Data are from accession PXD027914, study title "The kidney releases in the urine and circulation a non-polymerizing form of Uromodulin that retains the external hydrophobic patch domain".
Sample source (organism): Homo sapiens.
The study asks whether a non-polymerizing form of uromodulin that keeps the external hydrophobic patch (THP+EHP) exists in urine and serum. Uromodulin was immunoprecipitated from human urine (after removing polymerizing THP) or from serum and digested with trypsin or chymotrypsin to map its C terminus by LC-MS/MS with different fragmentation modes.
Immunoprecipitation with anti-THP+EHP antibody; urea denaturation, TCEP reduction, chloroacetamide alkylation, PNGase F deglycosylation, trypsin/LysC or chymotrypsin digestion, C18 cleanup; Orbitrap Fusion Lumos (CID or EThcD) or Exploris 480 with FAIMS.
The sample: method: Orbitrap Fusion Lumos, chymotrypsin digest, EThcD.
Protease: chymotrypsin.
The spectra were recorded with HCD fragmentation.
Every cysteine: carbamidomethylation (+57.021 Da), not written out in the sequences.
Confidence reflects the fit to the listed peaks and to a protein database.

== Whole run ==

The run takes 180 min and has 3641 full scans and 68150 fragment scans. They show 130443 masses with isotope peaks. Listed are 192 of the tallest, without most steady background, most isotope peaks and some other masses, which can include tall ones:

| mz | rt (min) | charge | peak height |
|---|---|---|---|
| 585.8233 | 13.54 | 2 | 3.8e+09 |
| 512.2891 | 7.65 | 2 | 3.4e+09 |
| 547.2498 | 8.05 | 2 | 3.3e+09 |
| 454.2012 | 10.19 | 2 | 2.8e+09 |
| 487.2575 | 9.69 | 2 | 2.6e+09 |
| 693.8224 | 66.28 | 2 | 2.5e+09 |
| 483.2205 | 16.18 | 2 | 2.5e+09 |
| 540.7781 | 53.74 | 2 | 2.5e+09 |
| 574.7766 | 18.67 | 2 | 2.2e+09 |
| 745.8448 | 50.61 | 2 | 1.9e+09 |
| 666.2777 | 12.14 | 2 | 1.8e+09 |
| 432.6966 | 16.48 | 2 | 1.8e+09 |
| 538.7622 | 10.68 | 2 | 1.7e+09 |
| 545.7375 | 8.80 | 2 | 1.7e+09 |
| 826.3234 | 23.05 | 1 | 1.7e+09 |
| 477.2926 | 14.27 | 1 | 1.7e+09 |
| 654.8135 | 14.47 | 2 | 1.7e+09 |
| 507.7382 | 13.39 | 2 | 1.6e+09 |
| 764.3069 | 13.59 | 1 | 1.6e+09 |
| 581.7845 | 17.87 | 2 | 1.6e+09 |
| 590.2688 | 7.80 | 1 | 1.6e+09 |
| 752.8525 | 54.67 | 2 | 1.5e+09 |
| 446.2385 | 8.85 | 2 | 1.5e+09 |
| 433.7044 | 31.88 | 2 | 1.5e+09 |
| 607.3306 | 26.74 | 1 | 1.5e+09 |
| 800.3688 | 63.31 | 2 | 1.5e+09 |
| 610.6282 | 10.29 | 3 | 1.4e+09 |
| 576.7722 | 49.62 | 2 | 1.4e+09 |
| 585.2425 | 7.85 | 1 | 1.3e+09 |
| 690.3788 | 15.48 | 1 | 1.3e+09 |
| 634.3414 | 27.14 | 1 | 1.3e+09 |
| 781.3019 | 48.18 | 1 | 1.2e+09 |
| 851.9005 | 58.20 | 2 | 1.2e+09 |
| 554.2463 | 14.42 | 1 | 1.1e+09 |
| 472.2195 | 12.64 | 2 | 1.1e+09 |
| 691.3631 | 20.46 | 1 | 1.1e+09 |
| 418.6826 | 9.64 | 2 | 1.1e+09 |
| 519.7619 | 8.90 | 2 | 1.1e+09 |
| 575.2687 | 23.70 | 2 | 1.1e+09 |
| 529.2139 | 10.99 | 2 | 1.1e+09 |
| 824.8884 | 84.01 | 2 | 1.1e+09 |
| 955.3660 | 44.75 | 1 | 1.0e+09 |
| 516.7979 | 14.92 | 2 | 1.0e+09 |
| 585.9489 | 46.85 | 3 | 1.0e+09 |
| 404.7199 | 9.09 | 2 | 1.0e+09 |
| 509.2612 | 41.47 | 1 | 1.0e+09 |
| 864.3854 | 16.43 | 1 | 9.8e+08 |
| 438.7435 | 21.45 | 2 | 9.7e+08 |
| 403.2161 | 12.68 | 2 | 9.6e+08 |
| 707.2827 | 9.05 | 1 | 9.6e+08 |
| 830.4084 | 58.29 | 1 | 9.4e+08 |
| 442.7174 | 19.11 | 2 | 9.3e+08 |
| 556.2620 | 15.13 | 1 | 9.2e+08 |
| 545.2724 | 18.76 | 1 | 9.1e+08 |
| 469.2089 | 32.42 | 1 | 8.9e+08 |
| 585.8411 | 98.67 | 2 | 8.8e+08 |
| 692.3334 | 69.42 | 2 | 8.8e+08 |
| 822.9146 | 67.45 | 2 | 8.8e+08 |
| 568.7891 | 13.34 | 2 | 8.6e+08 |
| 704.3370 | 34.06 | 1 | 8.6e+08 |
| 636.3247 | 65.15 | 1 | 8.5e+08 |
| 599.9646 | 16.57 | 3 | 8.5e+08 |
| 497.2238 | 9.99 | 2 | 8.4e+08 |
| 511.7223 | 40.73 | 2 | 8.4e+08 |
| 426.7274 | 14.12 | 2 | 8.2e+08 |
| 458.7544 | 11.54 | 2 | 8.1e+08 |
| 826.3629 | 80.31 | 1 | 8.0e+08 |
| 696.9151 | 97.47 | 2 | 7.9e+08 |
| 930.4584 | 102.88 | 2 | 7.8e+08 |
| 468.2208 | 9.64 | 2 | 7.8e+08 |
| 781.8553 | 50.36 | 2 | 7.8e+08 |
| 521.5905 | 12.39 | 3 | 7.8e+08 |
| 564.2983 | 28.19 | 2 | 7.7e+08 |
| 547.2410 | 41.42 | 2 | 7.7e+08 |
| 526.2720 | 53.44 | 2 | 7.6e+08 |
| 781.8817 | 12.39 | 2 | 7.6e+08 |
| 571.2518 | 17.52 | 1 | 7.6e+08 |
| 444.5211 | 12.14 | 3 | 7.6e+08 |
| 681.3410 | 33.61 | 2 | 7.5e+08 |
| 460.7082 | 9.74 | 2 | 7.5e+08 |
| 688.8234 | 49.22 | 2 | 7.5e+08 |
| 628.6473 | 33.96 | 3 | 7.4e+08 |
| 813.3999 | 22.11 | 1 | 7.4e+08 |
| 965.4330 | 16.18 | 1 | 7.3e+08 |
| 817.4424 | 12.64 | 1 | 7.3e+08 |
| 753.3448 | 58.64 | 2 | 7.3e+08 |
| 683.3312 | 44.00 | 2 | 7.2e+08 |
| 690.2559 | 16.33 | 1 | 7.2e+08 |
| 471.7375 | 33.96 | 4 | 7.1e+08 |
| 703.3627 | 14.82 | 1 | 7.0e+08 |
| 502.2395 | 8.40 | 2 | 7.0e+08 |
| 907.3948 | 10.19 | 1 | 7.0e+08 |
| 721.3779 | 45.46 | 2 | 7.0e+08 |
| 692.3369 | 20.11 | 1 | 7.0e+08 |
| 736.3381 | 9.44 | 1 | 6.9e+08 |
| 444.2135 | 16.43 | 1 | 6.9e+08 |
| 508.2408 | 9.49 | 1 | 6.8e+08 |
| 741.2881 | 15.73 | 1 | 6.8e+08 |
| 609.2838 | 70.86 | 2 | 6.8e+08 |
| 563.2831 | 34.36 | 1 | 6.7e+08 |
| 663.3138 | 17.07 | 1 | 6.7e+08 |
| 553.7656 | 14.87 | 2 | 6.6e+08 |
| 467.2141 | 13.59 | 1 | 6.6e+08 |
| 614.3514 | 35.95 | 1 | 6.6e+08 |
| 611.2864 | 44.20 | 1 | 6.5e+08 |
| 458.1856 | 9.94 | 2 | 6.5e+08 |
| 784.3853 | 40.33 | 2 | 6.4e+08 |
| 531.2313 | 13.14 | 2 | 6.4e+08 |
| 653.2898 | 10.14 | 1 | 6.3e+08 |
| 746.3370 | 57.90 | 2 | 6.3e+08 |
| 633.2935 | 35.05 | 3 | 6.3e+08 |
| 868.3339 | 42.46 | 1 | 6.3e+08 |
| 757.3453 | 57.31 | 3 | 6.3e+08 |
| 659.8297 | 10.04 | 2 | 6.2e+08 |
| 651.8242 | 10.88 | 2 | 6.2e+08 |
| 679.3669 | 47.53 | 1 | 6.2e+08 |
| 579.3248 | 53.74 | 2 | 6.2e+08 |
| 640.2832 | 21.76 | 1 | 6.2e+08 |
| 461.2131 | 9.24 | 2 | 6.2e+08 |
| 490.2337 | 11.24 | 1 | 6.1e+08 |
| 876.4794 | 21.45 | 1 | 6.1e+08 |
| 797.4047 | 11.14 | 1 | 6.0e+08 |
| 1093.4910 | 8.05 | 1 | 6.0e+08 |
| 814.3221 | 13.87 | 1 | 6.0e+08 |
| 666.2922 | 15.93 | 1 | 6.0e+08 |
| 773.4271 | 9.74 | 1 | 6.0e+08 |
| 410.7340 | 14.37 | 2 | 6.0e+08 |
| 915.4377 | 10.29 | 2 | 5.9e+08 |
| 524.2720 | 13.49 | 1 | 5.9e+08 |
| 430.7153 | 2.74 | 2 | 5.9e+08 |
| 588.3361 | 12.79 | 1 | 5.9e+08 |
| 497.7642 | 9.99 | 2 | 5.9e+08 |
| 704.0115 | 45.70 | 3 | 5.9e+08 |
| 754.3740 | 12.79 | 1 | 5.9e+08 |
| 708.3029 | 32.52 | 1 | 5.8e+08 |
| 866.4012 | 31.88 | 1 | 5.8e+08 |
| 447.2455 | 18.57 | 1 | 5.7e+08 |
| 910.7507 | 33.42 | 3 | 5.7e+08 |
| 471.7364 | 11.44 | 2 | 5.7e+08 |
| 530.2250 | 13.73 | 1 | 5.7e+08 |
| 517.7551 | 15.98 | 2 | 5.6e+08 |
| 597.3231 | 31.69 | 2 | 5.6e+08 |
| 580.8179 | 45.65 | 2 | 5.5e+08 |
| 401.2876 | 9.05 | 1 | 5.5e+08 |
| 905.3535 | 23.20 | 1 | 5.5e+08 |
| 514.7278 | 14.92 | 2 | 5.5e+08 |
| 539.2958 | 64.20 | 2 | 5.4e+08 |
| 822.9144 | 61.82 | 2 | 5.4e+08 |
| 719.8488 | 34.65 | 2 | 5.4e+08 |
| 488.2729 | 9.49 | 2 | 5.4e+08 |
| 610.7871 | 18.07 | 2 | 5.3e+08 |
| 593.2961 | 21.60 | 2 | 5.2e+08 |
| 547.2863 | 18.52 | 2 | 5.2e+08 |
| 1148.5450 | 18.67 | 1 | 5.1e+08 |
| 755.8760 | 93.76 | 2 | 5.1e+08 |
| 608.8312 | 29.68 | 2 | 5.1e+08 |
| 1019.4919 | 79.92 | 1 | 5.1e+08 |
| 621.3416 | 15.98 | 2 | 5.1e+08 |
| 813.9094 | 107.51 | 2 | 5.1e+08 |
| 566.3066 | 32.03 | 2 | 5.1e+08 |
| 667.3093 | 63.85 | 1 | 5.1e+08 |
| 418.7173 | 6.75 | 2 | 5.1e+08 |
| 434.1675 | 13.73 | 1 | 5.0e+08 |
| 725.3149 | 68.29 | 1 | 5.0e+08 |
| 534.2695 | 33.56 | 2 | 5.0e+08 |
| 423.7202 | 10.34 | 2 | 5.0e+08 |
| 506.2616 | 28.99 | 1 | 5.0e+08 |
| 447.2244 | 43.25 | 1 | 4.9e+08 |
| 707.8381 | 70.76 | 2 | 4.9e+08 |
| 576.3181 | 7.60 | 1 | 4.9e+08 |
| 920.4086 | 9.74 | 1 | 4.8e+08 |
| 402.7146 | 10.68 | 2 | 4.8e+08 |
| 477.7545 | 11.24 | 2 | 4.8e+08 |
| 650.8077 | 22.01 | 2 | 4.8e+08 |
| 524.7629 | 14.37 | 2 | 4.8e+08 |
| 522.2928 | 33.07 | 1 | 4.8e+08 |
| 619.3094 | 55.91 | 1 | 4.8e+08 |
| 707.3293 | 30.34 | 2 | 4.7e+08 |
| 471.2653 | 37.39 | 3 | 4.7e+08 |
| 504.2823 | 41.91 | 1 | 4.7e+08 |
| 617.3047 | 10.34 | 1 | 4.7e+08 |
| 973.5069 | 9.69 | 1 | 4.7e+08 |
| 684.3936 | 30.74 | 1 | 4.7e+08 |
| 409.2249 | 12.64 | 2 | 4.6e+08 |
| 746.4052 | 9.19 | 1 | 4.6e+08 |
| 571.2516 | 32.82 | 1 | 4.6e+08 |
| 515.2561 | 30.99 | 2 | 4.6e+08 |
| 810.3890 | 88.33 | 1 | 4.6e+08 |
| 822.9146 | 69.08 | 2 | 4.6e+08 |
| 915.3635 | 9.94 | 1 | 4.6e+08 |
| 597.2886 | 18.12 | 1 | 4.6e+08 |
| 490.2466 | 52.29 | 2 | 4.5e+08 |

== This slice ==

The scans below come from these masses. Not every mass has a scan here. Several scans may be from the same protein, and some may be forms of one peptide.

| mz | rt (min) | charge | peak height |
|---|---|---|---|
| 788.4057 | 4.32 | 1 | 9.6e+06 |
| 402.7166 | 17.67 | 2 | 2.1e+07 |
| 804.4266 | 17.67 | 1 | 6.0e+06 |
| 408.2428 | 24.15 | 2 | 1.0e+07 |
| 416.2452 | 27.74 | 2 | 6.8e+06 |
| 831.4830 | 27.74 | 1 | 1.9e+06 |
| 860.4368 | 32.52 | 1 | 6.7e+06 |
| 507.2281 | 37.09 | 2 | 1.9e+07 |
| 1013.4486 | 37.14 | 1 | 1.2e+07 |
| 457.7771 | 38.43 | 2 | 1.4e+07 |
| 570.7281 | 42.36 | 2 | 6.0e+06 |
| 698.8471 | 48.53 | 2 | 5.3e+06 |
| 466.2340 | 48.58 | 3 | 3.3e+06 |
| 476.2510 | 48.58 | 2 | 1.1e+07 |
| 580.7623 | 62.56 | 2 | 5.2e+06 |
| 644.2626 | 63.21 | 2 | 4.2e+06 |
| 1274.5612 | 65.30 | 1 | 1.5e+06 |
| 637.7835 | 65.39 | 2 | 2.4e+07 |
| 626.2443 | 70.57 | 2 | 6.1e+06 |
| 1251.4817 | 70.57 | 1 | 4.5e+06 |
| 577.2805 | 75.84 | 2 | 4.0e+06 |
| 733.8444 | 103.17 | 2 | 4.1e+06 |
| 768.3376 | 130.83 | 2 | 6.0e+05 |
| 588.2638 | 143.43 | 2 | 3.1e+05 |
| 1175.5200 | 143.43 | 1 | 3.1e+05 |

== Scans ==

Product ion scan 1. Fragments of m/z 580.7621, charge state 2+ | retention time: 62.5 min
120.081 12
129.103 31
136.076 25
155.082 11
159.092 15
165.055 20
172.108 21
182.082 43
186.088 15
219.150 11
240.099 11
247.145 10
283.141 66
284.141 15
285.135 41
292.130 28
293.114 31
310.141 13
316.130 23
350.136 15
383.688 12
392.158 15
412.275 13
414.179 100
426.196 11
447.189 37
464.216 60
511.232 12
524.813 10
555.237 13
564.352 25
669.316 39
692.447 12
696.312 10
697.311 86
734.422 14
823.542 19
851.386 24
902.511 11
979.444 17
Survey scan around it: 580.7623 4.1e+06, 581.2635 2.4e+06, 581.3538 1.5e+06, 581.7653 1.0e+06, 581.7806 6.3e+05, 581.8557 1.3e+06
Peptide matches:
#1 FHEPWPGQY [high, 99%]
Fragment matches:
120.081 12 Imm-F
129.103 31 n/a
136.076 25 Imm-Y
155.082 11 PG internal
159.092 15 Imm-W
165.055 20 n/a
172.108 21 n/a
182.082 43 y(1)
186.088 15 GQ internal
219.150 11 n/a
240.099 11 n/a
247.145 10 n/a
283.141 66 PGQ internal
284.141 15 PW internal
285.135 41 b(2)
292.130 28 y(2)-H2O
293.114 31 y(2)-NH3
310.141 13 y(2)
316.130 23 n/a
350.136 15 y(3)-NH3
383.688 12 n/a
392.158 15 n/a
412.275 13 n/a
414.179 100 b(3)
426.196 11 b(7)++
447.189 37 y(4)-NH3
464.216 60 y(4)
511.232 12 b(4)
524.813 10 n/a
555.237 13 n/a
564.352 25 n/a
669.316 39 a(5)
692.447 12 n/a
696.312 10 n/a
697.311 86 b(5)
734.422 14 n/a
823.542 19 n/a
851.386 24 b(7)
902.511 11 n/a
979.444 17 b(8)

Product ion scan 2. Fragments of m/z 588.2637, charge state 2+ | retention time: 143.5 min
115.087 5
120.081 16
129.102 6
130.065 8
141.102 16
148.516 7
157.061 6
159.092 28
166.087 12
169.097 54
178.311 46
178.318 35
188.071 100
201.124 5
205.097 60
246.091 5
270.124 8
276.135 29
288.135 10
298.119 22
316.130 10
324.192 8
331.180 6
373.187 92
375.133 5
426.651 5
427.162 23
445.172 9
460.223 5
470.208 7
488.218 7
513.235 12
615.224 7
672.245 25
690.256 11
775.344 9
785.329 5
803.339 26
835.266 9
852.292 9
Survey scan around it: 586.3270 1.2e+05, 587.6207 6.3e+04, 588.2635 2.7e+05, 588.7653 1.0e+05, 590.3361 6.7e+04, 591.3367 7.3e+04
Peptide matches:
#1 EWEMGGLPAW [high, 99%]
Fragment matches:
115.087 5 n/a
120.081 16 n/a
129.102 6 n/a
130.065 8 n/a
141.102 16 PA-CO internal
148.516 7 n/a
157.061 6 n/a
159.092 28 Imm-W
166.087 12 n/a
169.097 54 PA internal
178.311 46 n/a
178.318 35 n/a
188.071 100 n/a
201.124 5 n/a
205.097 60 y(1)
246.091 5 MGG internal
270.124 8 n/a
276.135 29 y(2)
288.135 10 a(2)
298.119 22 b(2)-H2O
316.130 10 b(2)
324.192 8 n/a
331.180 6 n/a
373.187 92 y(3)
375.133 5 EMGG internal
426.651 5 n/a
427.162 23 b(3)-H2O
445.172 9 b(3)
460.223 5 n/a
470.208 7 n/a
488.218 7 n/a
513.235 12 n/a
615.224 7 b(5)-H2O
672.245 25 b(6)-H2O
690.256 11 b(6)
775.344 9 a(7)
785.329 5 b(7)-H2O
803.339 26 b(7)
835.266 9 n/a
852.292 9 n/a

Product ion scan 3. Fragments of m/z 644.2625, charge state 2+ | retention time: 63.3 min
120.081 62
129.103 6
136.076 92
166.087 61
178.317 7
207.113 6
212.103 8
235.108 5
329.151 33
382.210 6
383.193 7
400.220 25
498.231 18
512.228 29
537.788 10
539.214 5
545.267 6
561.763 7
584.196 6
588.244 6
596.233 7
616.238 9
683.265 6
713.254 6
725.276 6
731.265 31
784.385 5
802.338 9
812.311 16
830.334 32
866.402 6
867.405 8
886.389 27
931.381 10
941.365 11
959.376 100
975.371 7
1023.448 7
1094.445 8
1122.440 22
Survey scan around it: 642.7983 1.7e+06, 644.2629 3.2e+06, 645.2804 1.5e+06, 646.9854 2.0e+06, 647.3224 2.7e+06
Peptide matches:
#1 FSEDHDVEYF [high, 99%]
Fragment matches:
120.081 62 Imm-F
129.103 6 n/a
136.076 92 Imm-Y
166.087 61 y(1)
178.317 7 n/a
207.113 6 a(2)
212.103 8 n/a
235.108 5 b(2)
329.151 33 y(2)
382.210 6 n/a
383.193 7 n/a
400.220 25 n/a
498.231 18 n/a
512.228 29 n/a
537.788 10 n/a
539.214 5 n/a
545.267 6 n/a
561.763 7 n/a
584.196 6 n/a
588.244 6 a(5)
596.233 7 n/a
616.238 9 b(5)
683.265 6 n/a
713.254 6 b(6)-H2O
725.276 6 n/a
731.265 31 b(6)
784.385 5 n/a
802.338 9 a(7)
812.311 16 n/a
830.334 32 b(7)
866.402 6 n/a
867.405 8 n/a
886.389 27 n/a
931.381 10 a(8)
941.365 11 b(8)-H2O
959.376 100 b(8)
975.371 7 n/a
1023.448 7 n/a
1094.445 8 a(9)
1122.440 22 b(9)

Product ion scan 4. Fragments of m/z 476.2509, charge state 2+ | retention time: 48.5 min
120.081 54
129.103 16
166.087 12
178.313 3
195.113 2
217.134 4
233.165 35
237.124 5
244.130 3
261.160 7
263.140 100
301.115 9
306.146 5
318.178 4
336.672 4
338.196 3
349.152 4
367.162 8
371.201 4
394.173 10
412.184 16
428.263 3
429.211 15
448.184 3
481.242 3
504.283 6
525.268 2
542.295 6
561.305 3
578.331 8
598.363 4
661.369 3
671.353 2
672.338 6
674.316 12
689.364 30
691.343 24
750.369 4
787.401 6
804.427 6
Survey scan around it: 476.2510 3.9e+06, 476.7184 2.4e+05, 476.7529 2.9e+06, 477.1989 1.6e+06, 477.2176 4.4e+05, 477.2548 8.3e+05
Peptide matches:
#1 FLKDGQPF [high, 99%]
Fragment matches:
120.081 54 Imm-F
129.103 16 n/a
166.087 12 y(1)
178.313 3 n/a
195.113 2 n/a
217.134 4 n/a
233.165 35 a(2)
237.124 5 n/a
244.130 3 b(4)-NH3++
261.160 7 b(2)
263.140 100 y(2)
301.115 9 DGQ internal
306.146 5 n/a
318.178 4 n/a
336.672 4 b(6)-NH3++
338.196 3 n/a
349.152 4 n/a
367.162 8 n/a
371.201 4 n/a
394.173 10 n/a
412.184 16 n/a
428.263 3 n/a
429.211 15 KDGQ internal
448.184 3 n/a
481.242 3 n/a
504.283 6 b(4)
525.268 2 n/a
542.295 6 n/a
561.305 3 b(5)
578.331 8 n/a
598.363 4 n/a
661.369 3 a(6)
671.353 2 b(6)-H2O
672.338 6 b(6)-NH3
674.316 12 y(6)-NH3
689.364 30 b(6)
691.343 24 y(6)
750.369 4 n/a
787.401 6 y(7)-NH3
804.427 6 y(7)

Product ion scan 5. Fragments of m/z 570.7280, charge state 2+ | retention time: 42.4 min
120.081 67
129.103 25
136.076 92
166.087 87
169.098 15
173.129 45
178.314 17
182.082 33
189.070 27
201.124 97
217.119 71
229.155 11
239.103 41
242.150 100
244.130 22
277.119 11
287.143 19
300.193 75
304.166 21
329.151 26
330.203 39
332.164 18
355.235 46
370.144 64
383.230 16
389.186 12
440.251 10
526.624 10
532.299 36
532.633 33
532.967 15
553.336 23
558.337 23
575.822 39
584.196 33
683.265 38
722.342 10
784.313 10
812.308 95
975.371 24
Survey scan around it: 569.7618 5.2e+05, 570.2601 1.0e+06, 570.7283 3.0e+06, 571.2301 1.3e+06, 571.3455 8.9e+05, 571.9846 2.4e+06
Compared with scan 3, the neutral mass is about 147.07 Da lighter. The peaks in common include that scan's y(1) and y(2). Shifted by that mass: scan 3's b(6) to 584.196 (b(5) here), b(7) to 683.265 (b(6) here), b(8) to 812.308 (b(7) here), b(9) to 975.371 (b(8) here).
Peptide matches:
#1 SEDHDVEYF [fairly high, 85%]
Fragment matches:
120.081 67 Imm-F
129.103 25 n/a
136.076 92 Imm-Y
166.087 87 y(1)
169.098 15 n/a
173.129 45 n/a
178.314 17 n/a
182.082 33 n/a
189.070 27 n/a
201.124 97 n/a
217.119 71 n/a
229.155 11 n/a
239.103 41 n/a
242.150 100 n/a
244.130 22 n/a
277.119 11 n/a
287.143 19 n/a
300.193 75 n/a
304.166 21 n/a
329.151 26 y(2)
330.203 39 n/a
332.164 18 n/a
355.235 46 n/a
370.144 64 n/a
383.230 16 n/a
389.186 12 n/a
440.251 10 n/a
526.624 10 n/a
532.299 36 n/a
532.633 33 n/a
532.967 15 n/a
553.336 23 n/a
558.337 23 n/a
575.822 39 n/a
584.196 33 b(5)
683.265 38 b(6)
722.342 10 n/a
784.313 10 a(7)
812.308 95 b(7)
975.371 24 b(8)

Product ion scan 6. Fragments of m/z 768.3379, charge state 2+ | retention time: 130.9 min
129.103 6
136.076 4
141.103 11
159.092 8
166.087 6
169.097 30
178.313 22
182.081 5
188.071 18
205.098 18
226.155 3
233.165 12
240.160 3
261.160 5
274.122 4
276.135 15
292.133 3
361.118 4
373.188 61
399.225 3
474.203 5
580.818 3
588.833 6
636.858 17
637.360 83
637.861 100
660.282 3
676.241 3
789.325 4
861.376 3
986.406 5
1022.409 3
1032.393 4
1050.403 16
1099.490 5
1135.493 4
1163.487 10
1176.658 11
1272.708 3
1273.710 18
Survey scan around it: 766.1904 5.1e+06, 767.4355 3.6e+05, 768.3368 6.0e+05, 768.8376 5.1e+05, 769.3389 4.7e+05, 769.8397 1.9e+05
Relative to scan 2, the neutral mass is about 360.15 Da heavier. Shared peaks include that scan's y(1), y(2) and y(3). Moved by the same mass: that scan's b(6) to 1050.403 (b(9) here), b(7) to 1163.487 (b(10) here).
Peptide matches:
#1 ICAEWEM[Oxidation]GGLPAW [high, 99%]
Fragment matches:
129.103 6 n/a
136.076 4 n/a
141.103 11 n/a
159.092 8 Imm-W
166.087 6 n/a
169.097 30 n/a
178.313 22 n/a
182.081 5 n/a
188.071 18 n/a
205.098 18 y(1)
226.155 3 n/a
233.165 12 n/a
240.160 3 n/a
261.160 5 n/a
274.122 4 b(2)
276.135 15 y(2)
292.133 3 n/a
361.118 4 CAE internal
373.188 61 y(3)
399.225 3 n/a
474.203 5 b(4)
580.818 3 n/a
588.833 6 n/a
636.858 17 n/a
637.360 83 n/a
637.861 100 n/a
660.282 3 b(5)
676.241 3 n/a
789.325 4 b(6)
861.376 3 n/a
986.406 5 b(9)-CH4SO
1022.409 3 a(9)
1032.393 4 b(9)-H2O
1050.403 16 b(9)
1099.490 5 b(10)-CH4SO
1135.493 4 a(10)
1163.487 10 b(10)
1176.658 11 n/a
1272.708 3 n/a
1273.710 18 n/a

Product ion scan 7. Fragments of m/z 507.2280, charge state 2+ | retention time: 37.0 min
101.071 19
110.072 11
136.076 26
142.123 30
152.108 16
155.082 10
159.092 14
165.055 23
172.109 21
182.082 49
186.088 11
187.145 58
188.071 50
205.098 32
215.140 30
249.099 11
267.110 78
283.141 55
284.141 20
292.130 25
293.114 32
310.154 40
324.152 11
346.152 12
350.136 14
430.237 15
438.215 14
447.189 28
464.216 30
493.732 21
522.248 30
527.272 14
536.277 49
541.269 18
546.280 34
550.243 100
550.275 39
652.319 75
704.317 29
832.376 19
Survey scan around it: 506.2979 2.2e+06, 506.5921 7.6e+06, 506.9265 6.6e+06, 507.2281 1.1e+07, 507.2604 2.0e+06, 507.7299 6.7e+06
Relative to scan 1, the neutral mass is about 147.07 Da lighter. Recurring here: scan 1's y(1) and y(4). Shifted by that mass: that scan's b(3) to 267.110 (b(2) here), b(5) to 550.243 (b(4) here), b(7) to 704.317 (b(6) here), b(8) to 832.376 (b(7) here).
Peptide matches:
#1 HEPWPGQY [high, 99%]
Fragment matches:
101.071 19 Imm-Q
110.072 11 Imm-H
136.076 26 Imm-Y
142.123 30 n/a
152.108 16 n/a
155.082 10 n/a
159.092 14 Imm-W
165.055 23 n/a
172.109 21 n/a
182.082 49 y(1)
186.088 11 n/a
187.145 58 n/a
188.071 50 n/a
205.098 32 n/a
215.140 30 n/a
249.099 11 b(2)-H2O
267.110 78 b(2)
283.141 55 PGQ internal
284.141 20 n/a
292.130 25 y(2)-H2O
293.114 32 y(2)-NH3
310.154 40 n/a
324.152 11 b(5)++
346.152 12 b(3)-H2O
350.136 14 y(3)-NH3
430.237 15 n/a
438.215 14 PWPG internal
447.189 28 y(4)-NH3
464.216 30 y(4)
493.732 21 n/a
522.248 30 a(4)
527.272 14 n/a
536.277 49 n/a
541.269 18 n/a
546.280 34 n/a
550.243 100 b(4)
550.275 39 n/a
652.319 75 n/a
704.317 29 b(6)
832.376 19 b(7)

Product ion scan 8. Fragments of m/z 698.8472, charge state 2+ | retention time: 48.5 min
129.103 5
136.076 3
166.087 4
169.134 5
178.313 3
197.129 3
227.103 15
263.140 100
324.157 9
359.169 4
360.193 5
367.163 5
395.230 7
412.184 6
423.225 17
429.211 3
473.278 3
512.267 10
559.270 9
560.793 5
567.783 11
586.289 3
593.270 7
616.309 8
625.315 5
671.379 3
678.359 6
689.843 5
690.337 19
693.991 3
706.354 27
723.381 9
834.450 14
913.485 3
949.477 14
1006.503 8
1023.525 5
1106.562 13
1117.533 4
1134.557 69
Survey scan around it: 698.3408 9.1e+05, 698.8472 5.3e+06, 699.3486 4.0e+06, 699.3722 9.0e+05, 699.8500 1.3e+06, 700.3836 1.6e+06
Compared with scan 4, this peptide measures about 445.19 Da heavier. The peaks in common include scan 4's y(1) and y(2). Moved by the same mass: scan 4's b(2) to 706.354 (b(6) here), b(4) to 949.477 (b(8) here), b(5) to 1006.503 (b(9) here), b(6) to 1134.557 (b(10) here).
Peptide matches:
#1 SRDSFLKDGQPF [high, 99%]
Fragment matches:
129.103 5 n/a
136.076 3 n/a
166.087 4 y(1)
169.134 5 n/a
178.313 3 n/a
197.129 3 n/a
227.103 15 n/a
263.140 100 y(2)
324.157 9 n/a
359.169 4 b(3)
360.193 5 n/a
367.163 5 n/a
395.230 7 n/a
412.184 6 n/a
423.225 17 n/a
429.211 3 KDGQ internal
473.278 3 n/a
512.267 10 n/a
559.270 9 b(10)-NH3++
560.793 5 n/a
567.783 11 b(10)++
586.289 3 n/a
593.270 7 b(5)
616.309 8 b(11)++
625.315 5 n/a
671.379 3 n/a
678.359 6 a(6)
689.843 5 prec-H2O++
690.337 19 prec-NH3++
693.991 3 n/a
706.354 27 b(6)
723.381 9 n/a
834.450 14 b(7)
913.485 3 n/a
949.477 14 b(8)
1006.503 8 b(9)
1023.525 5 n/a
1106.562 13 a(10)
1117.533 4 b(10)-NH3
1134.557 69 b(10)

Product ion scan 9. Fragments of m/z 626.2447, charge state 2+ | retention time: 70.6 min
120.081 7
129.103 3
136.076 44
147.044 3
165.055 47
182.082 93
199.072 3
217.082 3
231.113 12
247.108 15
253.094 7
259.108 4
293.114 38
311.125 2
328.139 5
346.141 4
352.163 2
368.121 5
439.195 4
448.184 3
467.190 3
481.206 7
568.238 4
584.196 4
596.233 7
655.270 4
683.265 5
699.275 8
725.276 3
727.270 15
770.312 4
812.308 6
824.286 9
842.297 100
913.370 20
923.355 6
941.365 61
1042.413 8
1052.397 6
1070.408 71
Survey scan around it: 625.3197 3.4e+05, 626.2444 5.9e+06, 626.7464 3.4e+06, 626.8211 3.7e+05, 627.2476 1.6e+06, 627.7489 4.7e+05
Peptide matches:
#1 [Gln->pyro-Glu]-QFSEDHDVEY [high, 99%]
Fragment matches:
120.081 7 Imm-F
129.103 3 n/a
136.076 44 Imm-Y
147.044 3 n/a
165.055 47 n/a
182.082 93 y(1)
199.072 3 SE-H2O internal
217.082 3 SE internal
231.113 12 a(2)
247.108 15 n/a
253.094 7 DH internal
259.108 4 b(2)
293.114 38 y(2)-H2O
311.125 2 y(2)
328.139 5 n/a
346.141 4 b(3)
352.163 2 HDV internal
368.121 5 DHD internal
439.195 4 n/a
448.184 3 n/a
467.190 3 DHDV internal
481.206 7 HDVE internal
568.238 4 n/a
584.196 4 n/a
596.233 7 n/a
655.270 4 n/a
683.265 5 n/a
699.275 8 a(6)
725.276 3 n/a
727.270 15 b(6)
770.312 4 n/a
812.308 6 n/a
824.286 9 b(7)-H2O
842.297 100 b(7)
913.370 20 a(8)
923.355 6 b(8)-H2O
941.365 61 b(8)
1042.413 8 a(9)
1052.397 6 b(9)-H2O
1070.408 71 b(9)

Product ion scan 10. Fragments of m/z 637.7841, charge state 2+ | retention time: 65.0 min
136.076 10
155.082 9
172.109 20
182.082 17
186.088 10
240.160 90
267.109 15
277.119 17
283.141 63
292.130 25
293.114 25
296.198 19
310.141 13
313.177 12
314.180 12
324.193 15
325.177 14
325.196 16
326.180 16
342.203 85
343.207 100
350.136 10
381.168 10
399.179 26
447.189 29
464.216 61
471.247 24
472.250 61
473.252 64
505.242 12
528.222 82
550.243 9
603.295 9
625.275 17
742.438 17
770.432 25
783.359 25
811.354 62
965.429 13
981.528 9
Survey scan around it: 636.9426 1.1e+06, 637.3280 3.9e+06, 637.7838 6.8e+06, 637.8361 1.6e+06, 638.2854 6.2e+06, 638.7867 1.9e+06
Compared with scan 1, this peptide measures about 114.04 Da heavier. Shared peaks include that scan's y(1), y(2) and y(4). Moved by the same mass: that scan's b(2) to 399.179 (b(3) here), b(3) to 528.222 (b(4) here), b(4) to 625.275 (b(5) here), b(5) to 811.354 (b(6) here), b(7) to 965.429 (b(8) here).
Peptide matches:
#1 NFHEPWPGQY [high, 99%]
Fragment matches:
136.076 10 Imm-Y
155.082 9 n/a
172.109 20 n/a
182.082 17 y(1)
186.088 10 n/a
240.160 90 n/a
267.109 15 n/a
277.119 17 n/a
283.141 63 PGQ internal
292.130 25 y(2)-H2O
293.114 25 y(2)-NH3
296.198 19 n/a
310.141 13 y(2)
313.177 12 n/a
314.180 12 n/a
324.193 15 n/a
325.177 14 n/a
325.196 16 n/a
326.180 16 n/a
342.203 85 n/a
343.207 100 n/a
350.136 10 y(3)-NH3
381.168 10 b(3)-H2O
399.179 26 b(3)
447.189 29 y(4)-NH3
464.216 61 y(4)
471.247 24 n/a
472.250 61 n/a
473.252 64 n/a
505.242 12 n/a
528.222 82 b(4)
550.243 9 HEPW internal
603.295 9 n/a
625.275 17 b(5)
742.438 17 n/a
770.432 25 n/a
783.359 25 a(6)
811.354 62 b(6)
965.429 13 b(8)
981.528 9 n/a

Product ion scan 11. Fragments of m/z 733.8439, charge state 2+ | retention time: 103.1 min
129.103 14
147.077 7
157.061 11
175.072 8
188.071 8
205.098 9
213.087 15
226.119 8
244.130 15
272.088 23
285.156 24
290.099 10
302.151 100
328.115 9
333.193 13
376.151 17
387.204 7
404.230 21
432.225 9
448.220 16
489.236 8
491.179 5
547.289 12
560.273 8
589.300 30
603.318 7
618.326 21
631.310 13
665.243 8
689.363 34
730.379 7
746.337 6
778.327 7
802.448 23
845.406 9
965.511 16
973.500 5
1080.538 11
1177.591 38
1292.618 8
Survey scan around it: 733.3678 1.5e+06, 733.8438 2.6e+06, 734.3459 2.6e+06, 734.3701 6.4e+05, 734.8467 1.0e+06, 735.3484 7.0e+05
Peptide matches:
#1 SSDPDYLAAVDKW [high, 99%]
Fragment matches:
129.103 14 n/a
147.077 7 a(2)
157.061 11 b(2)-H2O
175.072 8 b(2)
188.071 8 n/a
205.098 9 y(1)
213.087 15 DP internal
226.119 8 n/a
244.130 15 DK internal
272.088 23 b(3)-H2O
285.156 24 n/a
290.099 10 b(3)
302.151 100 n/a
328.115 9 DPD internal
333.193 13 y(2)
376.151 17 PDY internal
387.204 7 n/a
404.230 21 n/a
432.225 9 n/a
448.220 16 y(3)
489.236 8 PDYL internal
491.179 5 DPDY internal
547.289 12 y(4)
560.273 8 PDYLA internal
589.300 30 y(10)++
603.318 7 n/a
618.326 21 y(5)
631.310 13 PDYLAA internal
665.243 8 b(6)
689.363 34 y(6)
730.379 7 n/a
746.337 6 n/a
778.327 7 b(7)
802.448 23 y(7)
845.406 9 n/a
965.511 16 y(8)
973.500 5 n/a
1080.538 11 y(9)
1177.591 38 y(10)
1292.618 8 y(11)

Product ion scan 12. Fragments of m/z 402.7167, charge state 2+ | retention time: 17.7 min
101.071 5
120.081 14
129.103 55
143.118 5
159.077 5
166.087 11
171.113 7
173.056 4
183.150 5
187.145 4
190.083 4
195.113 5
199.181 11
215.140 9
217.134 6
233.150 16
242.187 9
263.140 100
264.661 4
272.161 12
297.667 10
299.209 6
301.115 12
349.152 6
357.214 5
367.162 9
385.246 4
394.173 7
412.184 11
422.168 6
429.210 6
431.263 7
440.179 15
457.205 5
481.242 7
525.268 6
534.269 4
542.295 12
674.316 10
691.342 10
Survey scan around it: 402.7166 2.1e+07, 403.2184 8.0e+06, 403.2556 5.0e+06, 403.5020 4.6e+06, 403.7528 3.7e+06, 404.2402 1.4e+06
Compared with scan 4, the neutral mass is about 147.07 Da lighter. Shared peaks include scan 4's y(1), y(2) and y(6). Shifted by that mass: that scan's b(4) to 357.214 (b(3) here), b(6) to 542.295 (b(5) here).
Peptide matches:
#1 LKDGQPF [fairly high, 95%]
Fragment matches:
101.071 5 Imm-Q
120.081 14 Imm-F
129.103 55 n/a
143.118 5 n/a
159.077 5 n/a
166.087 11 y(1)
171.113 7 n/a
173.056 4 n/a
183.150 5 n/a
187.145 4 n/a
190.083 4 n/a
195.113 5 n/a
199.181 11 n/a
215.140 9 n/a
217.134 6 n/a
233.150 16 n/a
242.187 9 b(2)
263.140 100 y(2)
264.661 4 n/a
272.161 12 n/a
297.667 10 n/a
299.209 6 n/a
301.115 12 DGQ internal
349.152 6 n/a
357.214 5 b(3)
367.162 9 n/a
385.246 4 n/a
394.173 7 n/a
412.184 11 n/a
422.168 6 n/a
429.210 6 KDGQ internal
431.263 7 n/a
440.179 15 n/a
457.205 5 n/a
481.242 7 n/a
525.268 6 b(5)-NH3
534.269 4 n/a
542.295 12 b(5)
674.316 10 y(6)-NH3
691.342 10 y(6)

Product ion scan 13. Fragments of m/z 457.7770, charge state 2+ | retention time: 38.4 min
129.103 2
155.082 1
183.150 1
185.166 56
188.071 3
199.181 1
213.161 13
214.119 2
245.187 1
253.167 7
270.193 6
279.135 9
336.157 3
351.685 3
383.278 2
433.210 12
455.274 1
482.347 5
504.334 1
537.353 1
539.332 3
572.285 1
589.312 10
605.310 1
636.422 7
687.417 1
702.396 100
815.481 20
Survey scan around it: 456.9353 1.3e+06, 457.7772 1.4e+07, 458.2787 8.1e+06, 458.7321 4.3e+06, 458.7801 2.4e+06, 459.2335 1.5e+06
Peptide matches:
#1 VILRPGPY [high, 99%]
Fragment matches:
129.103 2 n/a
155.082 1 PG internal
183.150 1 n/a
185.166 56 a(2)
188.071 3 n/a
199.181 1 n/a
213.161 13 b(2)
214.119 2 n/a
245.187 1 n/a
253.167 7 n/a
270.193 6 LR internal
279.135 9 y(2)
336.157 3 y(3)
351.685 3 n/a
383.278 2 ILR internal
433.210 12 y(4)
455.274 1 n/a
482.347 5 b(4)
504.334 1 n/a
537.353 1 n/a
539.332 3 n/a
572.285 1 y(5)-NH3
589.312 10 y(5)
605.310 1 n/a
636.422 7 b(6)
687.417 1 n/a
702.396 100 y(6)
815.481 20 y(7)

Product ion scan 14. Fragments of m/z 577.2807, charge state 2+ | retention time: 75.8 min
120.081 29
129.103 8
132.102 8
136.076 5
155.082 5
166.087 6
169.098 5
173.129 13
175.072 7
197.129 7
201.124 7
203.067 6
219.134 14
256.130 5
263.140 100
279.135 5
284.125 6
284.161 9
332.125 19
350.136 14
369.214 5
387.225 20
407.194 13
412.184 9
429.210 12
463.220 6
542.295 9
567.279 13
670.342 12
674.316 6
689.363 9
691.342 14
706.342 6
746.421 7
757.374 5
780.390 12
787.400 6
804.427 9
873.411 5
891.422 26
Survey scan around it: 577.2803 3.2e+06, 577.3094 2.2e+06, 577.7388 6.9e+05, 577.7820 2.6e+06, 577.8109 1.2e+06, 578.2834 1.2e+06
Against scan 4, the neutral mass is about 202.06 Da heavier. Shared peaks include that scan's y(1), y(2), y(6) and y(7). Moved by the same mass: that scan's b(2) to 463.220 (b(4) here), b(4) to 706.342 (b(6) here), b(6) to 891.422 (b(8) here).
Peptide matches:
#1 DSFLKDGQPF [high, 99%]
Fragment matches:
120.081 29 Imm-F
129.103 8 n/a
132.102 8 n/a
136.076 5 n/a
155.082 5 n/a
166.087 6 y(1)
169.098 5 n/a
173.129 13 n/a
175.072 7 a(2)
197.129 7 n/a
201.124 7 n/a
203.067 6 b(2)
219.134 14 n/a
256.130 5 n/a
263.140 100 y(2)
279.135 5 n/a
284.125 6 n/a
284.161 9 n/a
332.125 19 b(3)-H2O
350.136 14 b(3)
369.214 5 n/a
387.225 20 n/a
407.194 13 n/a
412.184 9 n/a
429.210 12 KDGQ internal
463.220 6 b(4)
542.295 9 n/a
567.279 13 n/a
670.342 12 n/a
674.316 6 y(6)-NH3
689.363 9 n/a
691.342 14 y(6)
706.342 6 b(6)
746.421 7 n/a
757.374 5 n/a
780.390 12 n/a
787.400 6 y(7)-NH3
804.427 9 y(7)
873.411 5 b(8)-H2O
891.422 26 b(8)

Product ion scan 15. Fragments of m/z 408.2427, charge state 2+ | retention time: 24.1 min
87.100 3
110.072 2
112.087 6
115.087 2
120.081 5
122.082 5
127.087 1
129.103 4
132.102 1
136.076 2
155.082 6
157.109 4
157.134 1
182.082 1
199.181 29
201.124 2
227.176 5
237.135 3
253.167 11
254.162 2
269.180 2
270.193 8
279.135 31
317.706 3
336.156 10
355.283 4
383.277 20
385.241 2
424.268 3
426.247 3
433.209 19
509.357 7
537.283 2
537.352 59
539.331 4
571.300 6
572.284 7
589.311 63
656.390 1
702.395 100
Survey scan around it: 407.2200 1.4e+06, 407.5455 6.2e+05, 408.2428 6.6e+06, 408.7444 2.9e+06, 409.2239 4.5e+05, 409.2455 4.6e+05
Against scan 13, this peptide measures about 99.07 Da lighter. Shared peaks include that scan's y(2), y(3), y(4), y(5) and y(6). Moved by the same mass: scan 13's b(4) to 383.277 (b(3) here), b(6) to 537.352 (b(5) here).
Peptide matches:
#1 ILRPGPY [high, 99%]
Fragment matches:
87.100 3 n/a
110.072 2 n/a
112.087 6 Imm-R-NH3
115.087 2 n/a
120.081 5 n/a
122.082 5 n/a
127.087 1 PG-CO internal
129.103 4 n/a
132.102 1 n/a
136.076 2 Imm-Y
155.082 6 PG internal
157.109 4 n/a
157.134 1 n/a
182.082 1 y(1)
199.181 29 a(2)
201.124 2 n/a
227.176 5 b(2)
237.135 3 n/a
253.167 11 n/a
254.162 2 RP internal
269.180 2 b(5)++
270.193 8 LR internal
279.135 31 y(2)
317.706 3 b(6)++
336.156 10 y(3)
355.283 4 a(3)
383.277 20 b(3)
385.241 2 n/a
424.268 3 LRPG internal
426.247 3 n/a
433.209 19 y(4)
509.357 7 a(5)
537.283 2 n/a
537.352 59 b(5)
539.331 4 n/a
571.300 6 n/a
572.284 7 y(5)-NH3
589.311 63 y(5)
656.390 1 n/a
702.395 100 y(6)

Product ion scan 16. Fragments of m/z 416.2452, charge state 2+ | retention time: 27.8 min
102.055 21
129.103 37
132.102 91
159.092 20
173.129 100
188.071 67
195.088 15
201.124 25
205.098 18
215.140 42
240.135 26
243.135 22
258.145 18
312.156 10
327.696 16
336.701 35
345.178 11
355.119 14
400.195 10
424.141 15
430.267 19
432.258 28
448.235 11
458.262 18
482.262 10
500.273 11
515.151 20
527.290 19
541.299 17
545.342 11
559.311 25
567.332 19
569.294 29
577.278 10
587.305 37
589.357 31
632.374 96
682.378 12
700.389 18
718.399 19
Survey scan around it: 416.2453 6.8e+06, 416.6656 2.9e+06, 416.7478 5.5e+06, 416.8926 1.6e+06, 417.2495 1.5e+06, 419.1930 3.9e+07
Peptide matches:
#1 LEKESIL [high, 99%]
Fragment matches:
102.055 21 Imm-E
129.103 37 n/a
132.102 91 y(1)
159.092 20 n/a
173.129 100 n/a
188.071 67 n/a
195.088 15 n/a
201.124 25 n/a
205.098 18 n/a
215.140 42 a(2)
240.135 26 n/a
243.135 22 b(2)
258.145 18 n/a
312.156 10 n/a
327.696 16 n/a
336.701 35 n/a
345.178 11 KES internal
355.119 14 n/a
400.195 10 n/a
424.141 15 n/a
430.267 19 n/a
432.258 28 n/a
448.235 11 n/a
458.262 18 KESI internal
482.262 10 b(4)-H2O
500.273 11 b(4)
515.151 20 n/a
527.290 19 n/a
541.299 17 n/a
545.342 11 n/a
559.311 25 a(5)
567.332 19 n/a
569.294 29 b(5)-H2O
577.278 10 n/a
587.305 37 b(5)
589.357 31 y(5)
632.374 96 n/a
682.378 12 b(6)-H2O
700.389 18 b(6)
718.399 19 y(6)

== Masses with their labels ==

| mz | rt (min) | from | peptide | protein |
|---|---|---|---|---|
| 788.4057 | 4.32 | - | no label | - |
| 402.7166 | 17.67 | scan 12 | LKDGQPF | GLB1 |
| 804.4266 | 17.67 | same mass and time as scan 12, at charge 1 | LKDGQPF | GLB1 |
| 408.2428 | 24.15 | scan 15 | ILRPGPY | GLB1 (or a close relative) |
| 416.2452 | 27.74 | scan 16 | LEKESIL | GLB1 (or a close relative) |
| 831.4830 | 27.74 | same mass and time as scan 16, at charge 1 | LEKESIL | GLB1 (or a close relative) |
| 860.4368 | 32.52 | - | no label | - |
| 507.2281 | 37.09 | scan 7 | HEPWPGQY | GLB1 |
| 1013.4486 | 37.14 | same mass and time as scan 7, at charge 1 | HEPWPGQY | GLB1 |
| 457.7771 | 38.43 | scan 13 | VILRPGPY | GLB1 (or a close relative) |
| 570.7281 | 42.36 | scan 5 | SEDHDVEYF | GLB1 |
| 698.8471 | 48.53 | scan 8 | SRDSFLKDGQPF | GLB1 |
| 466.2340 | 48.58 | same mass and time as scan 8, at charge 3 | SRDSFLKDGQPF | GLB1 |
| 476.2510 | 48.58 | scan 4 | FLKDGQPF | GLB1 |
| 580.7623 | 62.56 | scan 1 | FHEPWPGQY | GLB1 |
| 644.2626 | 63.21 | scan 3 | FSEDHDVEYF | GLB1 |
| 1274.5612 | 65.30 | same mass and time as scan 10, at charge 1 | NFHEPWPGQY | GLB1 |
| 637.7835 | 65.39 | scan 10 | NFHEPWPGQY | GLB1 |
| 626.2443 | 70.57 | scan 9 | [Gln->pyro-Glu]-QFSEDHDVEY | GLB1 |
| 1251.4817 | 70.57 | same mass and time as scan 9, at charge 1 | [Gln->pyro-Glu]-QFSEDHDVEY | GLB1 |
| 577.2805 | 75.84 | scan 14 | DSFLKDGQPF | GLB1 |
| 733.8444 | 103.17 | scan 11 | SSDPDYLAAVDKW | GLB1 |
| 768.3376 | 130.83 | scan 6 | ICAEWEM[Oxidation]GGLPAW | GLB1 |
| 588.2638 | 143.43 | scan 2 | EWEMGGLPAW | GLB1 |
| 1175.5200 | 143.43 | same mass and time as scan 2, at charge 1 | EWEMGGLPAW | GLB1 |

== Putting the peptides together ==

- Scans 1, 2, 3, 4, 5, 6, 7, 8, 9, 10, 11, 12, 13, 14, 15 and 16: 16 peptides of Beta-galactosidase (GLB1, P16278). These scans cover residues 37-48, 87-107, 118-138, 140-146 and 149-161 of its 677 residues. 3 of the peptides could also come from a close relative.